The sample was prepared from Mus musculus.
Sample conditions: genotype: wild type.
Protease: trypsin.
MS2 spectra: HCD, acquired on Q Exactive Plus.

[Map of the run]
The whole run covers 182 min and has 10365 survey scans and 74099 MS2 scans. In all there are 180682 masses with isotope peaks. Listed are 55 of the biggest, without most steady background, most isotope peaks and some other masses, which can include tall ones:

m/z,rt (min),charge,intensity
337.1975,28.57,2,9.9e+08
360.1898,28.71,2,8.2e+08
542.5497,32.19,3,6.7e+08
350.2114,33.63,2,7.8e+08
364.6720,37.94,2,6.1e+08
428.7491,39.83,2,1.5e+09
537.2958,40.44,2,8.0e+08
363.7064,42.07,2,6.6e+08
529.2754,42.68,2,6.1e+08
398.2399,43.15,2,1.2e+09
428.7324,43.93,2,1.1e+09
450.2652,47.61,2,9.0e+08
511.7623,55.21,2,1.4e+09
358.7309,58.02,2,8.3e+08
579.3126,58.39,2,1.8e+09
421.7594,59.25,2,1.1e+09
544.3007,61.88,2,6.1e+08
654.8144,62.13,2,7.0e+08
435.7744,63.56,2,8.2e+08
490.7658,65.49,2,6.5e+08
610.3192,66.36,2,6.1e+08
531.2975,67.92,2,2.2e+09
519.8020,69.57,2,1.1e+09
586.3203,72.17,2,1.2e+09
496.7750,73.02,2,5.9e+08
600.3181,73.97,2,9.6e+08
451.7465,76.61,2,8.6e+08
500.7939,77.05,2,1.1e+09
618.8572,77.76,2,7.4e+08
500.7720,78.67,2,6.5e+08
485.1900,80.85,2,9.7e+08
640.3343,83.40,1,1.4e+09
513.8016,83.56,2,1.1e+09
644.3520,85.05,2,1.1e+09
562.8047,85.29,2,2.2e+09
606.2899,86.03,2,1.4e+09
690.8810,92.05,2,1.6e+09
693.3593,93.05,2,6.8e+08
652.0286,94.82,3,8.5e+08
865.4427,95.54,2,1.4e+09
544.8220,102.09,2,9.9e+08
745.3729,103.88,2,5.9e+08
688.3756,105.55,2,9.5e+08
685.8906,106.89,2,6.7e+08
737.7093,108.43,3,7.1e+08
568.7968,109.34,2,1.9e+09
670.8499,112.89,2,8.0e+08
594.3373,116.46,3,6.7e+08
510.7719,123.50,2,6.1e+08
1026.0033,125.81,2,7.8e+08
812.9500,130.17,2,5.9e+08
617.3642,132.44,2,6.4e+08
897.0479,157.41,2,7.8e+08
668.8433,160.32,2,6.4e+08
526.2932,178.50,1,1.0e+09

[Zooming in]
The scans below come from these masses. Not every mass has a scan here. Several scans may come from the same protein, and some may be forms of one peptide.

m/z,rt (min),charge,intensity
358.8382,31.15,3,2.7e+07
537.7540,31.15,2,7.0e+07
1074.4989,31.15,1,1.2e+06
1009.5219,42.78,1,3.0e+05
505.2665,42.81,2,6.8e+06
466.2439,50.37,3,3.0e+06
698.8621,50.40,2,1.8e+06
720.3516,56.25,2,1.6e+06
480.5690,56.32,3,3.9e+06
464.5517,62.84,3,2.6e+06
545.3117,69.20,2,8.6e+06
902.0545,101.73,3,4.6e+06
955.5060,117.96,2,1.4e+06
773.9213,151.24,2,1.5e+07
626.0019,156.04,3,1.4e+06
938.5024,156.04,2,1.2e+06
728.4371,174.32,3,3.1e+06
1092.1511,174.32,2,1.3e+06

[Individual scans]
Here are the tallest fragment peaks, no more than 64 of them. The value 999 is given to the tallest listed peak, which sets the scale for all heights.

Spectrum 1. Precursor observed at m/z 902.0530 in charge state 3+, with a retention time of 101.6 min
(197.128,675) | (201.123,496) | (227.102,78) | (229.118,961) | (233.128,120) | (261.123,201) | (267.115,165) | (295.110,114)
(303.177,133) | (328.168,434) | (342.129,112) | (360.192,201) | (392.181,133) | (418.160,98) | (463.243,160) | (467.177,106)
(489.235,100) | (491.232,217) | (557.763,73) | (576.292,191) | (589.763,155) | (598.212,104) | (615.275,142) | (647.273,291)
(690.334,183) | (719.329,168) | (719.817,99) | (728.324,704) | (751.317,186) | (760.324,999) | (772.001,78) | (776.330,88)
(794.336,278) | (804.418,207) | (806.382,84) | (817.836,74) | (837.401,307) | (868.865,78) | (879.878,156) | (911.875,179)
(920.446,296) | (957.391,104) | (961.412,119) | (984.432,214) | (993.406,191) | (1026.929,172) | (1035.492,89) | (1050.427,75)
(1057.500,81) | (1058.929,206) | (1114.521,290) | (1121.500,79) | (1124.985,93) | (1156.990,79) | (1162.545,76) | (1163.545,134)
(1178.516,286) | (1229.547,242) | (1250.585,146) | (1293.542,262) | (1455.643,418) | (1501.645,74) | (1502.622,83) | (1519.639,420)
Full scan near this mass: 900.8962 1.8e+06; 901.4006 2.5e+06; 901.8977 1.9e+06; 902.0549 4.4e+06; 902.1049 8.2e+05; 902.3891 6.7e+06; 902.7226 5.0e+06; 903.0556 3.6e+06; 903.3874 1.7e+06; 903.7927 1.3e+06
Peaks accounted for:
y2 +QR 303.177
y4 +C[Carbamidomethyl]I 576.292
y5 +N 690.334
y6 +F 837.401
y7 +M[Oxidation] 984.432
y8 +H 1121.500
y9 +G 1178.516
y9^2+ 589.763
y10 +N[Deamidated] 1293.542
y10^2+ 647.273
y12 +PE 1519.639
y12^2+ 760.324
y13^2+ +D 817.836
y15^2+ +ST 911.875
y16^2+ +Y 993.406
y17^2+ +M 1058.929
y19^2+ +PV 1156.990
b2 +VE 229.118
b3 +Y 392.181
b4 +P 489.235
y8-CH4SO 1057.500
y9-CH4SO 1114.521
y9-CH4SO^2+ 557.763
y10-CH4SO 1229.547
y10-CH4SO^2+ 615.275
y12-CH4SO 1455.643
y12-NH3 1502.622
y12-CH4SO^2+ 728.324
y12-H2O^2+ 751.317
y15-CH4SO^2+ 879.878
y16-CH4SO^2+ 961.412
y17-CH4SO^2+ 1026.929
y19-CH4SO^2+ 1124.985
a2 201.123
int PV 197.128
int PE 227.102
int YP-CO 233.128
int YP 261.123
int MY-CO 267.115
int MY 295.110
int PVM 328.168
int DPE 342.129
int YPV 360.192
int YSTD 467.177
int YPVM 491.232
Ranked matches:
1. VEYPVMYSTDPEN[Deamidated]GHM[Oxidation]FNC[Carbamidomethyl]IQR (99%)
From: Glutathione S-transferase 3, mitochondrial (Mgst3, Q9CPU4)

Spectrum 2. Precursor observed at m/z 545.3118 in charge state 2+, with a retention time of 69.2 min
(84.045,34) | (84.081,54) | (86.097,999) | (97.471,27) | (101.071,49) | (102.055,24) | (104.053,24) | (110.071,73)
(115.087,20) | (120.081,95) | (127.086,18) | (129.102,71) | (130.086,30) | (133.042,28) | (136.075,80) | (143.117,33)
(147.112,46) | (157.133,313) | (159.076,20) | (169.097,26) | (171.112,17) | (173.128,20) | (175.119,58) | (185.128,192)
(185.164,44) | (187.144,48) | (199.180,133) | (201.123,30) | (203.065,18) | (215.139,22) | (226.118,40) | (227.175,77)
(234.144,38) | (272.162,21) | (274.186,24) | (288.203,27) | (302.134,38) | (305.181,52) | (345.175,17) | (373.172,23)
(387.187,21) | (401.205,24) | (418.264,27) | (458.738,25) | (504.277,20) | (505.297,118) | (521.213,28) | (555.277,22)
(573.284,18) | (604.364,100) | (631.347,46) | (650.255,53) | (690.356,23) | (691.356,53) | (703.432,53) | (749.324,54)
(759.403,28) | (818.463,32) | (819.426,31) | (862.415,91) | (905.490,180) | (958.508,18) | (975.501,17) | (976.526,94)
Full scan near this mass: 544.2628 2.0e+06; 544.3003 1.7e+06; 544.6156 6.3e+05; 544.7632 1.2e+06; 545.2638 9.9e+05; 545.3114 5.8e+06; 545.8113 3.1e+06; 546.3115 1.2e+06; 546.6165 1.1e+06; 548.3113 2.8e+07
Peaks accounted for:
y1 +K 147.112
y2 +S 234.144
y3 +A 305.181
y4 +L 418.264
y5 +S 505.297
y6 +V 604.364
y7 +V 703.432
y8 +D 818.463
y9 +S 905.490
y10 +A 976.526
b2 +IA 185.128
b3 +S 272.162
b4 +D 387.187
y1-H2O 129.102
y1-NH3 130.086
y10-H2O 958.508
a2 157.133
int AS 159.076
int SL-CO 173.128
int SL 201.123
int SD 203.065
int SDV 302.134
int ASDV 373.172
immonium K-NH3 84.081
immonium L/I 86.097
Ranked matches:
1. IASDVVSLASK (99%)
From: Dihydrolipoyllysine-residue acetyltransferase component of pyruvate dehydrogenase complex, mitochondrial (Dlat, Q8BMF4)

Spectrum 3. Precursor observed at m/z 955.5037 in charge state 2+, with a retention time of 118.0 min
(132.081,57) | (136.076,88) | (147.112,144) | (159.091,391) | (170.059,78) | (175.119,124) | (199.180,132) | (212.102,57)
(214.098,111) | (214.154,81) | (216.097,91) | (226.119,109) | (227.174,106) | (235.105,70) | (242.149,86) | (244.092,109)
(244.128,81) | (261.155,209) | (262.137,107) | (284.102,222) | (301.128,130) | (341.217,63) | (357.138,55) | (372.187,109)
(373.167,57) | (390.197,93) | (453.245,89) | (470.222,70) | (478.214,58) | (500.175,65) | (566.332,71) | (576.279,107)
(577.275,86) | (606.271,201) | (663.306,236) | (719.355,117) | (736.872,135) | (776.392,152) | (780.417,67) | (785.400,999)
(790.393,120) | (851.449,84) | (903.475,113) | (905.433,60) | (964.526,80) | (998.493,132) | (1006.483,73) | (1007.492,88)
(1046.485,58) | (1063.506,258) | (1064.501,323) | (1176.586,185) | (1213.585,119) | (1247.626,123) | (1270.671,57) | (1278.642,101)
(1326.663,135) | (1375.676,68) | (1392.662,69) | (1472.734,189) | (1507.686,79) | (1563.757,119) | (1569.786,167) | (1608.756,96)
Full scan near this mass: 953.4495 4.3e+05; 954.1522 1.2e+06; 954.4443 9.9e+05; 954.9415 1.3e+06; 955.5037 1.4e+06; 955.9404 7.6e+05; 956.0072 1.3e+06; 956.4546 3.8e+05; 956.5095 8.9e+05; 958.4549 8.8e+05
Peaks accounted for:
y1 +K 147.112
y2 +D 262.137
y4 +SE 478.214
y6 +GA 606.271
y7 +I 719.355
y8 +A 790.393
y9 +L 903.475
y11 +C[Carbamidomethyl]I 1176.586
y12 +A 1247.626
y13 +Q 1375.676
y14 +P 1472.734
y14^2+ 736.872
y15 +P 1569.786
y15^2+ 785.400
b2 +II 227.174
b3 +N 341.217
y2-H2O 244.128
y3-H2O 373.167
y15-H2O^2+ 776.392
a2 199.180
int GAS 216.097
int AIG 242.149
Ranked matches:
1. IINPPQAC[Carbamidomethyl]ILAIGASEDK (98%)
From: Dihydrolipoyllysine-residue acetyltransferase component of pyruvate dehydrogenase complex, mitochondrial (Dlat, Q8BMF4)

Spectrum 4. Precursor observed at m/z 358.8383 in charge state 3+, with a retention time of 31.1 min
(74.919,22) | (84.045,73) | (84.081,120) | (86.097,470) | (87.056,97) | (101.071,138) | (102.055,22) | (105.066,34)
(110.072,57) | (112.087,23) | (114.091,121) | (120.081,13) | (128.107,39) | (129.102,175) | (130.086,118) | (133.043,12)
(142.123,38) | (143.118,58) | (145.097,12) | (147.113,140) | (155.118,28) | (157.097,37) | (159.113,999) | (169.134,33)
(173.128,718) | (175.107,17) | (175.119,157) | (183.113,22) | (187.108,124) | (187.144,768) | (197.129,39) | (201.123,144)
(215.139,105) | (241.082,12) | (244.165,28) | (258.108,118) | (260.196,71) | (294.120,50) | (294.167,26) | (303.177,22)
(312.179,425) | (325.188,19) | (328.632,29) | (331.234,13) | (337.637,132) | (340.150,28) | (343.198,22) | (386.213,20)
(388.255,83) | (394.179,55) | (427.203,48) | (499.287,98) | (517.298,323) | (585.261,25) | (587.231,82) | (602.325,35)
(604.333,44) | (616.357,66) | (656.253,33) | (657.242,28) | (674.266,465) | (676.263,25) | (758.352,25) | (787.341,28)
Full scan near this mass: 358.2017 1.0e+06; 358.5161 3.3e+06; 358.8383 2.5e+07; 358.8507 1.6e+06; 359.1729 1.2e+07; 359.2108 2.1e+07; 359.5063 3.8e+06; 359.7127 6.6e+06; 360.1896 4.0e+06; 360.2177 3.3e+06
Peaks accounted for:
y1 +R 175.119
y2 +H 312.179
y3 +D 427.203
y4 +C[Carbamidomethyl] 587.231
y4^2+ 294.120
y5 +S 674.266
y5^2+ 337.637
y6 +L 787.341
y6^2+ 394.179
b2 +SV 187.108
y2-H2O 294.167
y5-H2O 656.253
y5-NH3 657.242
y5-H2O^2+ 328.632
a2 159.113
int VT-CO 173.128
int VT-H2O 183.113
int TL-CO 187.144
int TL-H2O 197.129
int VT 201.123
int TL 215.139
immonium L/I 86.097
immonium H 110.072
immonium R-NH3 112.087
immonium C(cam) 133.043
Ranked matches:
1. SVTLSC[Carbamidomethyl]DHR (99%)
From: Dihydrolipoyllysine-residue acetyltransferase component of pyruvate dehydrogenase complex, mitochondrial (Dlat, Q8BMF4)

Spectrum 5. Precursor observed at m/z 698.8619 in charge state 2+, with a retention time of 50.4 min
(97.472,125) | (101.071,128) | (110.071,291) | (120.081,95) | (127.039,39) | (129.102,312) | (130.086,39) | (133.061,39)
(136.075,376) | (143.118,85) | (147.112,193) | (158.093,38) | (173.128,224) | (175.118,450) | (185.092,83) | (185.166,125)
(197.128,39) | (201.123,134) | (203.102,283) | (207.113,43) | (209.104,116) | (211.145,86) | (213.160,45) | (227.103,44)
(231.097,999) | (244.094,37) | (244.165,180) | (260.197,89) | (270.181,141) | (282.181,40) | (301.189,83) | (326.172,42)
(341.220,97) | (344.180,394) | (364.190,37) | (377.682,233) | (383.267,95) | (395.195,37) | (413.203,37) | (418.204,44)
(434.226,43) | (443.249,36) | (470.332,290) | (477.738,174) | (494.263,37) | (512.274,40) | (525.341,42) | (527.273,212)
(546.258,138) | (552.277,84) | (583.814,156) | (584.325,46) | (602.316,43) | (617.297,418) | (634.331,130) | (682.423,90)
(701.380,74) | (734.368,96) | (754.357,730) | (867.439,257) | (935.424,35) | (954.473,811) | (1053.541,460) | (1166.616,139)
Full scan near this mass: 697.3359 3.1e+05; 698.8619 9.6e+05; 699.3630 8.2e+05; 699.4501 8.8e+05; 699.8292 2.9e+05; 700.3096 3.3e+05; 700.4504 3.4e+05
Peaks accounted for:
y1 +R 175.118
y3 +QD 418.204
y4 +Q 546.258
y5 +A 617.297
y6 +H 754.357
y6^2+ 377.682
y7 +L 867.439
y7^2+ 434.226
y8 +S 954.473
y8^2+ 477.738
y9 +V 1053.541
y9^2+ 527.273
y10 +I 1166.616
y10^2+ 583.814
b2 +TE 231.097
b3 +I 344.180
b4 +V 443.249
y1-NH3 158.093
b3-H2O 326.172
b5-H2O 512.274
a2 203.102
int SL-CO 173.128
int IV-CO 185.166
int SL 201.123
int HA 209.104
int IV 213.160
int QD 244.094
immonium Q 101.071
immonium H 110.071
Ranked matches:
1. TEIVSLHAQQDR (99%)
From: Mitochondrial calcium uniporter regulator 1 (Mcur1, Q9CXD6)

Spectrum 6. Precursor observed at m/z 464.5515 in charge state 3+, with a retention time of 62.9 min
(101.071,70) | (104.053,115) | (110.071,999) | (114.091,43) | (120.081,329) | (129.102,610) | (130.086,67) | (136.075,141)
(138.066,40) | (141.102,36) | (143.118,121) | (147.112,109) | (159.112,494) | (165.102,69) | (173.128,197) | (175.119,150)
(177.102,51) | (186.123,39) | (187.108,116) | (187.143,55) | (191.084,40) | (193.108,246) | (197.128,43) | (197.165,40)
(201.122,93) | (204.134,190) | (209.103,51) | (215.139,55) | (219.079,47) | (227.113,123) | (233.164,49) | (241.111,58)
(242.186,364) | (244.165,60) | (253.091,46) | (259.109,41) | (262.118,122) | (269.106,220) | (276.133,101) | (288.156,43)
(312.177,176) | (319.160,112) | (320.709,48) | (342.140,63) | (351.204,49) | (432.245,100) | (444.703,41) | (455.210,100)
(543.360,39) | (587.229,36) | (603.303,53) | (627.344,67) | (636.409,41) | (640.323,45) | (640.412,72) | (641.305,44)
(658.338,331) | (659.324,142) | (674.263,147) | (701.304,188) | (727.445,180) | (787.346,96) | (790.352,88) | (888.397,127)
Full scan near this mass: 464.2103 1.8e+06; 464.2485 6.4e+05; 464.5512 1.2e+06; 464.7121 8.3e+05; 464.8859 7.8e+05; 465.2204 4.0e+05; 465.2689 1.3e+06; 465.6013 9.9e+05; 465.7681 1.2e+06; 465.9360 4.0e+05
Relative to scan 4, this peptide measures about 317.14 Da heavier. Shared peaks include that scan's b2, y1, y2, y4, y5 and y6.
Peaks accounted for:
y1 +R 175.119
y2 +H 312.177
y4 +C[Carbamidomethyl]D 587.229
y5 +S 674.263
y6 +L 787.346
y7 +T 888.397
y7^2+ 444.703
b2 +SV 187.108
a2 159.112
int SVT 288.156
immonium M 104.053
immonium H 110.071
Ranked matches:
1. SVMSVTLSC[Carbamidomethyl]DHR (90%)
From: Dihydrolipoyllysine-residue acetyltransferase component of pyruvate dehydrogenase complex, mitochondrial (Dlat, Q8BMF4)

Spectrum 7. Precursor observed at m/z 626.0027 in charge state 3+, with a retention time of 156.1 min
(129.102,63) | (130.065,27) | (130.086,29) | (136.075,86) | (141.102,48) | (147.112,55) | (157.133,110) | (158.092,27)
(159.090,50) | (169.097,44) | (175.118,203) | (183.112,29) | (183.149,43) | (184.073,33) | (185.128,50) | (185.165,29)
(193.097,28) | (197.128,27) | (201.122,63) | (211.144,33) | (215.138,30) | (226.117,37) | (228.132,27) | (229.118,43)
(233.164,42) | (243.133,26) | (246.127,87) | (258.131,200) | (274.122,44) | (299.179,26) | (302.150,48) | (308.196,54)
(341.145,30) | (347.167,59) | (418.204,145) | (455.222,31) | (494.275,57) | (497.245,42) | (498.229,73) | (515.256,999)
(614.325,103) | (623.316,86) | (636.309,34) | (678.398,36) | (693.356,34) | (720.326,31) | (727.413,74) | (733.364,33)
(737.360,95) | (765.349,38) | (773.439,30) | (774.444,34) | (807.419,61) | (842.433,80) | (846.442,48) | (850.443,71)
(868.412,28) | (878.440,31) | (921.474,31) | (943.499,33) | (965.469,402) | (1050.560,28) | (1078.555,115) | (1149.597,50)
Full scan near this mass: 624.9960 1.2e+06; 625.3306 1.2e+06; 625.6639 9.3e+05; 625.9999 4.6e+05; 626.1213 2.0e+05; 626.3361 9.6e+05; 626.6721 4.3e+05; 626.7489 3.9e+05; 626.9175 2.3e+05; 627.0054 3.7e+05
Peaks accounted for:
y1 +R 175.118
y3 +GD 347.167
y4 +A 418.204
y5 +P 515.256
y5^2+ 258.131
y6 +V 614.325
y7 +L 727.413
y8 +D 842.433
y15^2+ 846.442
b2 +AL 185.128
b6 678.398
b8 +EN 921.474
b10 +LD 1149.597
y1-NH3 158.092
y5-H2O 497.245
y5-NH3 498.229
a2 157.133
int PA-CO 141.102
int PA 169.097
int LP-CO 183.149
int VP 197.128
int LD-CO 201.122
int LP 211.144
int PAG 226.117
int NL 228.132
int LD 229.118
int LPP 308.196
int PAGD 341.145
int PPLW 494.275
int PPLWE 623.316
int PPLWEN 737.360
immonium W 159.090
Ranked matches:
1. ALPPLWENLDLVPAGDR (99%)
From: Carbonic anhydrase 5B, mitochondrial (Ca5b, Q9QZA0)

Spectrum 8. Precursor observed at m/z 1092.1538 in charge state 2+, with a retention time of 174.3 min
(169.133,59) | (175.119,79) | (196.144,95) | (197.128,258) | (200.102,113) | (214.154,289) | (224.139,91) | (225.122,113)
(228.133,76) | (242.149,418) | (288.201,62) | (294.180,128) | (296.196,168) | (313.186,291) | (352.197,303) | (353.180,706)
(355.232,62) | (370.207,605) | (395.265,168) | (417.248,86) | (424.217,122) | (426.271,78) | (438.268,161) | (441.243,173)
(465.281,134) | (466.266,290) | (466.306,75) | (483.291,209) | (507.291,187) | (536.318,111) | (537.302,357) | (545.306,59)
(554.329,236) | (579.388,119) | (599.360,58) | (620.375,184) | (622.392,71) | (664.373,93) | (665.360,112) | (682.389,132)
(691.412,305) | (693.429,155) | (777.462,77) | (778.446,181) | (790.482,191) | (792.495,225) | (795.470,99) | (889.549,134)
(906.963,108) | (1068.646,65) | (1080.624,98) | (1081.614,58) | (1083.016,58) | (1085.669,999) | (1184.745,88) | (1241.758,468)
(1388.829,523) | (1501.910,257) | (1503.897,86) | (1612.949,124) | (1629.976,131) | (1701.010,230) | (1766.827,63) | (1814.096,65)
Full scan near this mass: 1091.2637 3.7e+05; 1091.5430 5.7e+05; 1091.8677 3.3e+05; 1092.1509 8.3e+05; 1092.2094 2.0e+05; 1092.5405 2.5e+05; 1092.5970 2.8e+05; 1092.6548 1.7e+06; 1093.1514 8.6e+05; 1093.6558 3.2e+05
Peaks accounted for:
y2 +FK 294.180
y4 +NV 507.291
y5 +L 620.375
y6 +A 691.412
y7 +V 790.482
y8 +V 889.549
y10 +PV 1085.669
y11 +V 1184.745
y12 +G 1241.758
y13 +F 1388.829
y14 +L 1501.910
y15 +Q 1629.976
y16 +A 1701.010
y17 +I 1814.096
b2 +QI 242.149
b3 +Q 370.207
b4 +I 483.291
b5 +A 554.329
b6 +Q 682.389
b7 +L 795.470
y10-NH3 1068.646
y15-NH3 1612.949
b2-H2O 224.139
b2-NH3 225.122
b3-H2O 352.197
b3-NH3 353.180
b4-H2O 465.281
b4-NH3 466.266
b5-H2O 536.318
b5-NH3 537.302
b6-H2O 664.373
b6-NH3 665.360
b7-H2O 777.462
b7-NH3 778.446
b10-H2O 1080.624
a2 214.154
int VP-CO 169.133
int VP 197.128
int AQ 200.102
int LN 228.133
int VPV 296.196
int QIA 313.186
int IQI 355.232
int VPVV 395.265
int LFGV 417.248
int IQIA 426.271
int QIAQ 441.243
int PVVVAL 579.388
Ranked matches:
1. QIQIAQLFGVPVVVALNVFK (99%)
From: Monofunctional C1-tetrahydrofolate synthase, mitochondrial (Mthfd1l, Q3V3R1)

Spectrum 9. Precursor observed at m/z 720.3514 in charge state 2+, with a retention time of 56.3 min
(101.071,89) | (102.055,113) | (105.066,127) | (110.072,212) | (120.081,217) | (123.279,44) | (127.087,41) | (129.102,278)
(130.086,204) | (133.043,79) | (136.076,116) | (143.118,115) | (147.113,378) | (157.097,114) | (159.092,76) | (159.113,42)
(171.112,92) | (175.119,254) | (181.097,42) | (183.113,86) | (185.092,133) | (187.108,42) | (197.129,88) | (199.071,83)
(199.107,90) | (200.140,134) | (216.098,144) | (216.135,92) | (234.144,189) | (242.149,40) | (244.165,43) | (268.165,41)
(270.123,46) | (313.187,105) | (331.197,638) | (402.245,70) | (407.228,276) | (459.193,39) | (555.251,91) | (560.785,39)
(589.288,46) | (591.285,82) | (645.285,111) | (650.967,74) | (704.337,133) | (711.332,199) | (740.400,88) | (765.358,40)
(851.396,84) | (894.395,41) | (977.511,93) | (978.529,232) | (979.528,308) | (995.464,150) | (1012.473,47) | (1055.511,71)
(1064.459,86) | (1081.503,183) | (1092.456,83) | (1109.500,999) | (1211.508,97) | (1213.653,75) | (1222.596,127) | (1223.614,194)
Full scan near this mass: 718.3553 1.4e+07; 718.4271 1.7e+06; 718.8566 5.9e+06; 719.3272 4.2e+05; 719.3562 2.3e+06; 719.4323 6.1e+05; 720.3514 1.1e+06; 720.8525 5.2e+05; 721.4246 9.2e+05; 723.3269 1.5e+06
Peaks accounted for:
y1 +K 147.113
y2 +S 234.144
y3 +P 331.197
y6 +SGN 589.288
y10^2+ 560.785
b6 704.337
b7 +F 851.396
b9 +SG 995.464
b10 +N 1109.500
b10^2+ 555.251
y1-H2O 129.102
y1-NH3 130.086
y2-H2O 216.135
y3-H2O 313.187
b4-NH3 459.193
b10-NH3 1092.456
a10 1081.503
parent-H2O^2+ 711.332
int PS-CO 157.097
int PS 185.092
immonium E 102.055
immonium F 120.081
Ranked matches:
1. FGDRVEFSGNPSK (99%)
From: Sodium channel regulatory subunit beta-2 (Scn2b, Q56A07)

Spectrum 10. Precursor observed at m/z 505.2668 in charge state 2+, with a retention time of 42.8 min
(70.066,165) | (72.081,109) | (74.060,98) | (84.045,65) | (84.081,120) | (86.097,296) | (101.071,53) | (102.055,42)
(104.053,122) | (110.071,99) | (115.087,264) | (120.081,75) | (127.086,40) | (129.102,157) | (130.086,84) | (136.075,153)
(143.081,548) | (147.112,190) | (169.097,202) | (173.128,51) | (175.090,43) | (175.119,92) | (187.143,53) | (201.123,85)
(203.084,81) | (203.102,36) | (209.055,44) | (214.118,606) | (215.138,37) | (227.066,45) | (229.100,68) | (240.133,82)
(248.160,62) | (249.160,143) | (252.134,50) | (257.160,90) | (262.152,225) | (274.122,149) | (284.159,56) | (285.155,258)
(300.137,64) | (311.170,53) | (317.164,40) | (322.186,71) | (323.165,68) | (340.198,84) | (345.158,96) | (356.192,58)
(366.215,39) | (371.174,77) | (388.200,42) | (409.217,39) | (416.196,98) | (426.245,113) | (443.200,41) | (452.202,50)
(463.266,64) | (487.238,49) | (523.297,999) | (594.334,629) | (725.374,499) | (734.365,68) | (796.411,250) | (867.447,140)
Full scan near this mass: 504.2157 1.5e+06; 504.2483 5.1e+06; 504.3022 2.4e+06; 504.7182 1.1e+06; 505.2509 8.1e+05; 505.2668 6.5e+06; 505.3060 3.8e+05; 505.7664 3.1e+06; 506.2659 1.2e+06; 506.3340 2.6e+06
Peaks accounted for:
y1 +R 175.119
y4 +PGP 426.245
y5 +P 523.297
y5^2+ 262.152
y6 +A 594.334
y7 +M 725.374
y8 +A 796.411
y9 +A 867.447
b2 +AA 143.081
b3 +A 214.118
b4 +A 285.155
b5 +M 416.196
y4-NH3 409.217
a2 115.087
a4 257.160
a5 388.200
int AP 169.097
int AM-CO 175.090
int AM 203.084
int PPG 252.134
int AAM 274.122
int MAP 300.137
int AAAM 345.158
int AMAP 371.174
immonium P 70.066
immonium M 104.053
Ranked matches:
1. AAAAMAPPGPR (99%)
From: Dihydrolipoyllysine-residue acetyltransferase component of pyruvate dehydrogenase complex, mitochondrial (Dlat, Q8BMF4)

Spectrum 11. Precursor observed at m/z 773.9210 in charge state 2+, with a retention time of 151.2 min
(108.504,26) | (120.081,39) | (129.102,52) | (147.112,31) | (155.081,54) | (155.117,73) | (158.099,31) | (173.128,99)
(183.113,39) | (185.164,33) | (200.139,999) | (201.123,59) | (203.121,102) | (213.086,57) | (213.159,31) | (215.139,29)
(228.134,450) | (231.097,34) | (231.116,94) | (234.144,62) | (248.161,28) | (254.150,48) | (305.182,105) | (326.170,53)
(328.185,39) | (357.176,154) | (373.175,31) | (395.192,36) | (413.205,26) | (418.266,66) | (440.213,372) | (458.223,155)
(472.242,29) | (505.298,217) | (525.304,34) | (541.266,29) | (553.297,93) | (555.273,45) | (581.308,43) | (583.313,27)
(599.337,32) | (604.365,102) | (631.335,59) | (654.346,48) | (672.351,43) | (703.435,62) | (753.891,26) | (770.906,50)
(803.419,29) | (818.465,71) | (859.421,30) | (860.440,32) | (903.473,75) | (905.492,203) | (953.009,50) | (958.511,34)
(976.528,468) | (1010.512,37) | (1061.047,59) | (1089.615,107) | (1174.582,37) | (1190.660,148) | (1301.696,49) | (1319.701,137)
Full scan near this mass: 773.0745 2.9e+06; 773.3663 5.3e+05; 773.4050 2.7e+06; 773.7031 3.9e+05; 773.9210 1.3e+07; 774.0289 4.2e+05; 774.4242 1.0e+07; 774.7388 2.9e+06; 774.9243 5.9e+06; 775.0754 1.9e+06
Relative to scan 2, the neutral mass is about 457.22 Da heavier. Shared peaks include that scan's y3, y4, y5, y6, y7, y8, y9 and y10.
Peaks accounted for:
y1 +K 147.112
y2 +S 234.144
y3 +A 305.182
y4 +L 418.266
y5 +S 505.298
y6 +V 604.365
y7 +V 703.435
y8 +D 818.465
y9 +S 905.492
y10 +A 976.528
y11 +I 1089.615
y12 +T 1190.660
y13 +E 1319.701
b2 +[Carbamidomethyl]-GL 228.134
b3 +E 357.176
b4 +T 458.223
y1-H2O 129.102
y10-H2O 958.511
y13-H2O 1301.696
b4-H2O 440.213
b5-H2O 553.297
a2 200.139
int SL-CO 173.128
int SL-H2O 183.113
int SL 201.123
int ET-H2O 213.086
int TI 215.139
int ET 231.097
Ranked matches:
1. [Carbamidomethyl]-GLETIASDVVSLASK (70%)
From: Dihydrolipoyllysine-residue acetyltransferase component of pyruvate dehydrogenase complex, mitochondrial (Dlat, Q8BMF4), if the peptide is right

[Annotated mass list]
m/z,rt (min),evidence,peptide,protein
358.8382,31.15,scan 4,SVTLSC[Carbamidomethyl]DHR,Dlat
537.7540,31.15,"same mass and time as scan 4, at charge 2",SVTLSC[Carbamidomethyl]DHR,Dlat
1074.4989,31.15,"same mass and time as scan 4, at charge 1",SVTLSC[Carbamidomethyl]DHR,Dlat
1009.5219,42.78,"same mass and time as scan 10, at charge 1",AAAAMAPPGPR,Dlat
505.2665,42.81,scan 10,AAAAMAPPGPR,Dlat
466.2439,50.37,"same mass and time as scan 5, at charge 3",TEIVSLHAQQDR,Mcur1
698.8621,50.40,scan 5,TEIVSLHAQQDR,Mcur1
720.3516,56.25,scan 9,FGDRVEFSGNPSK,Scn2b
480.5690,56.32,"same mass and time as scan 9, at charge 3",FGDRVEFSGNPSK,Scn2b
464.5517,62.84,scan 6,SVMSVTLSC[Carbamidomethyl]DHR,Dlat
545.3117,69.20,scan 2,IASDVVSLASK,Dlat
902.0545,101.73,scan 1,VEYPVMYSTDPEN[Deamidated]GHM[Oxidation]FNC[Carbamidomethyl]IQR,Mgst3
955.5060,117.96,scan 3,IINPPQAC[Carbamidomethyl]ILAIGASEDK,Dlat
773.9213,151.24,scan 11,[Carbamidomethyl]-GLETIASDVVSLASK (uncertain),"Dlat, if the peptide is right"
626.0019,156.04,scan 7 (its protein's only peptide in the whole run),ALPPLWENLDLVPAGDR,Ca5b (rests on one peptide)
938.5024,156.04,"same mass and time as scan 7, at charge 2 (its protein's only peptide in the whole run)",ALPPLWENLDLVPAGDR,Ca5b (rests on one peptide)
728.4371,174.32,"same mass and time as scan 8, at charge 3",QIQIAQLFGVPVVVALNVFK,Mthfd1l
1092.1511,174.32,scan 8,QIQIAQLFGVPVVVALNVFK,Mthfd1l

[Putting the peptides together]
- Scans 2, 3, 4, 6 and 10: 5 peptides of Dihydrolipoyllysine-residue acetyltransferase component of pyruvate dehydrogenase complex, mitochondrial (Dlat, Q8BMF4). These scans cover residues 396-406, 532-542, 574-591 and 605-616 of its 642 residues. Scan 11 may belong here too.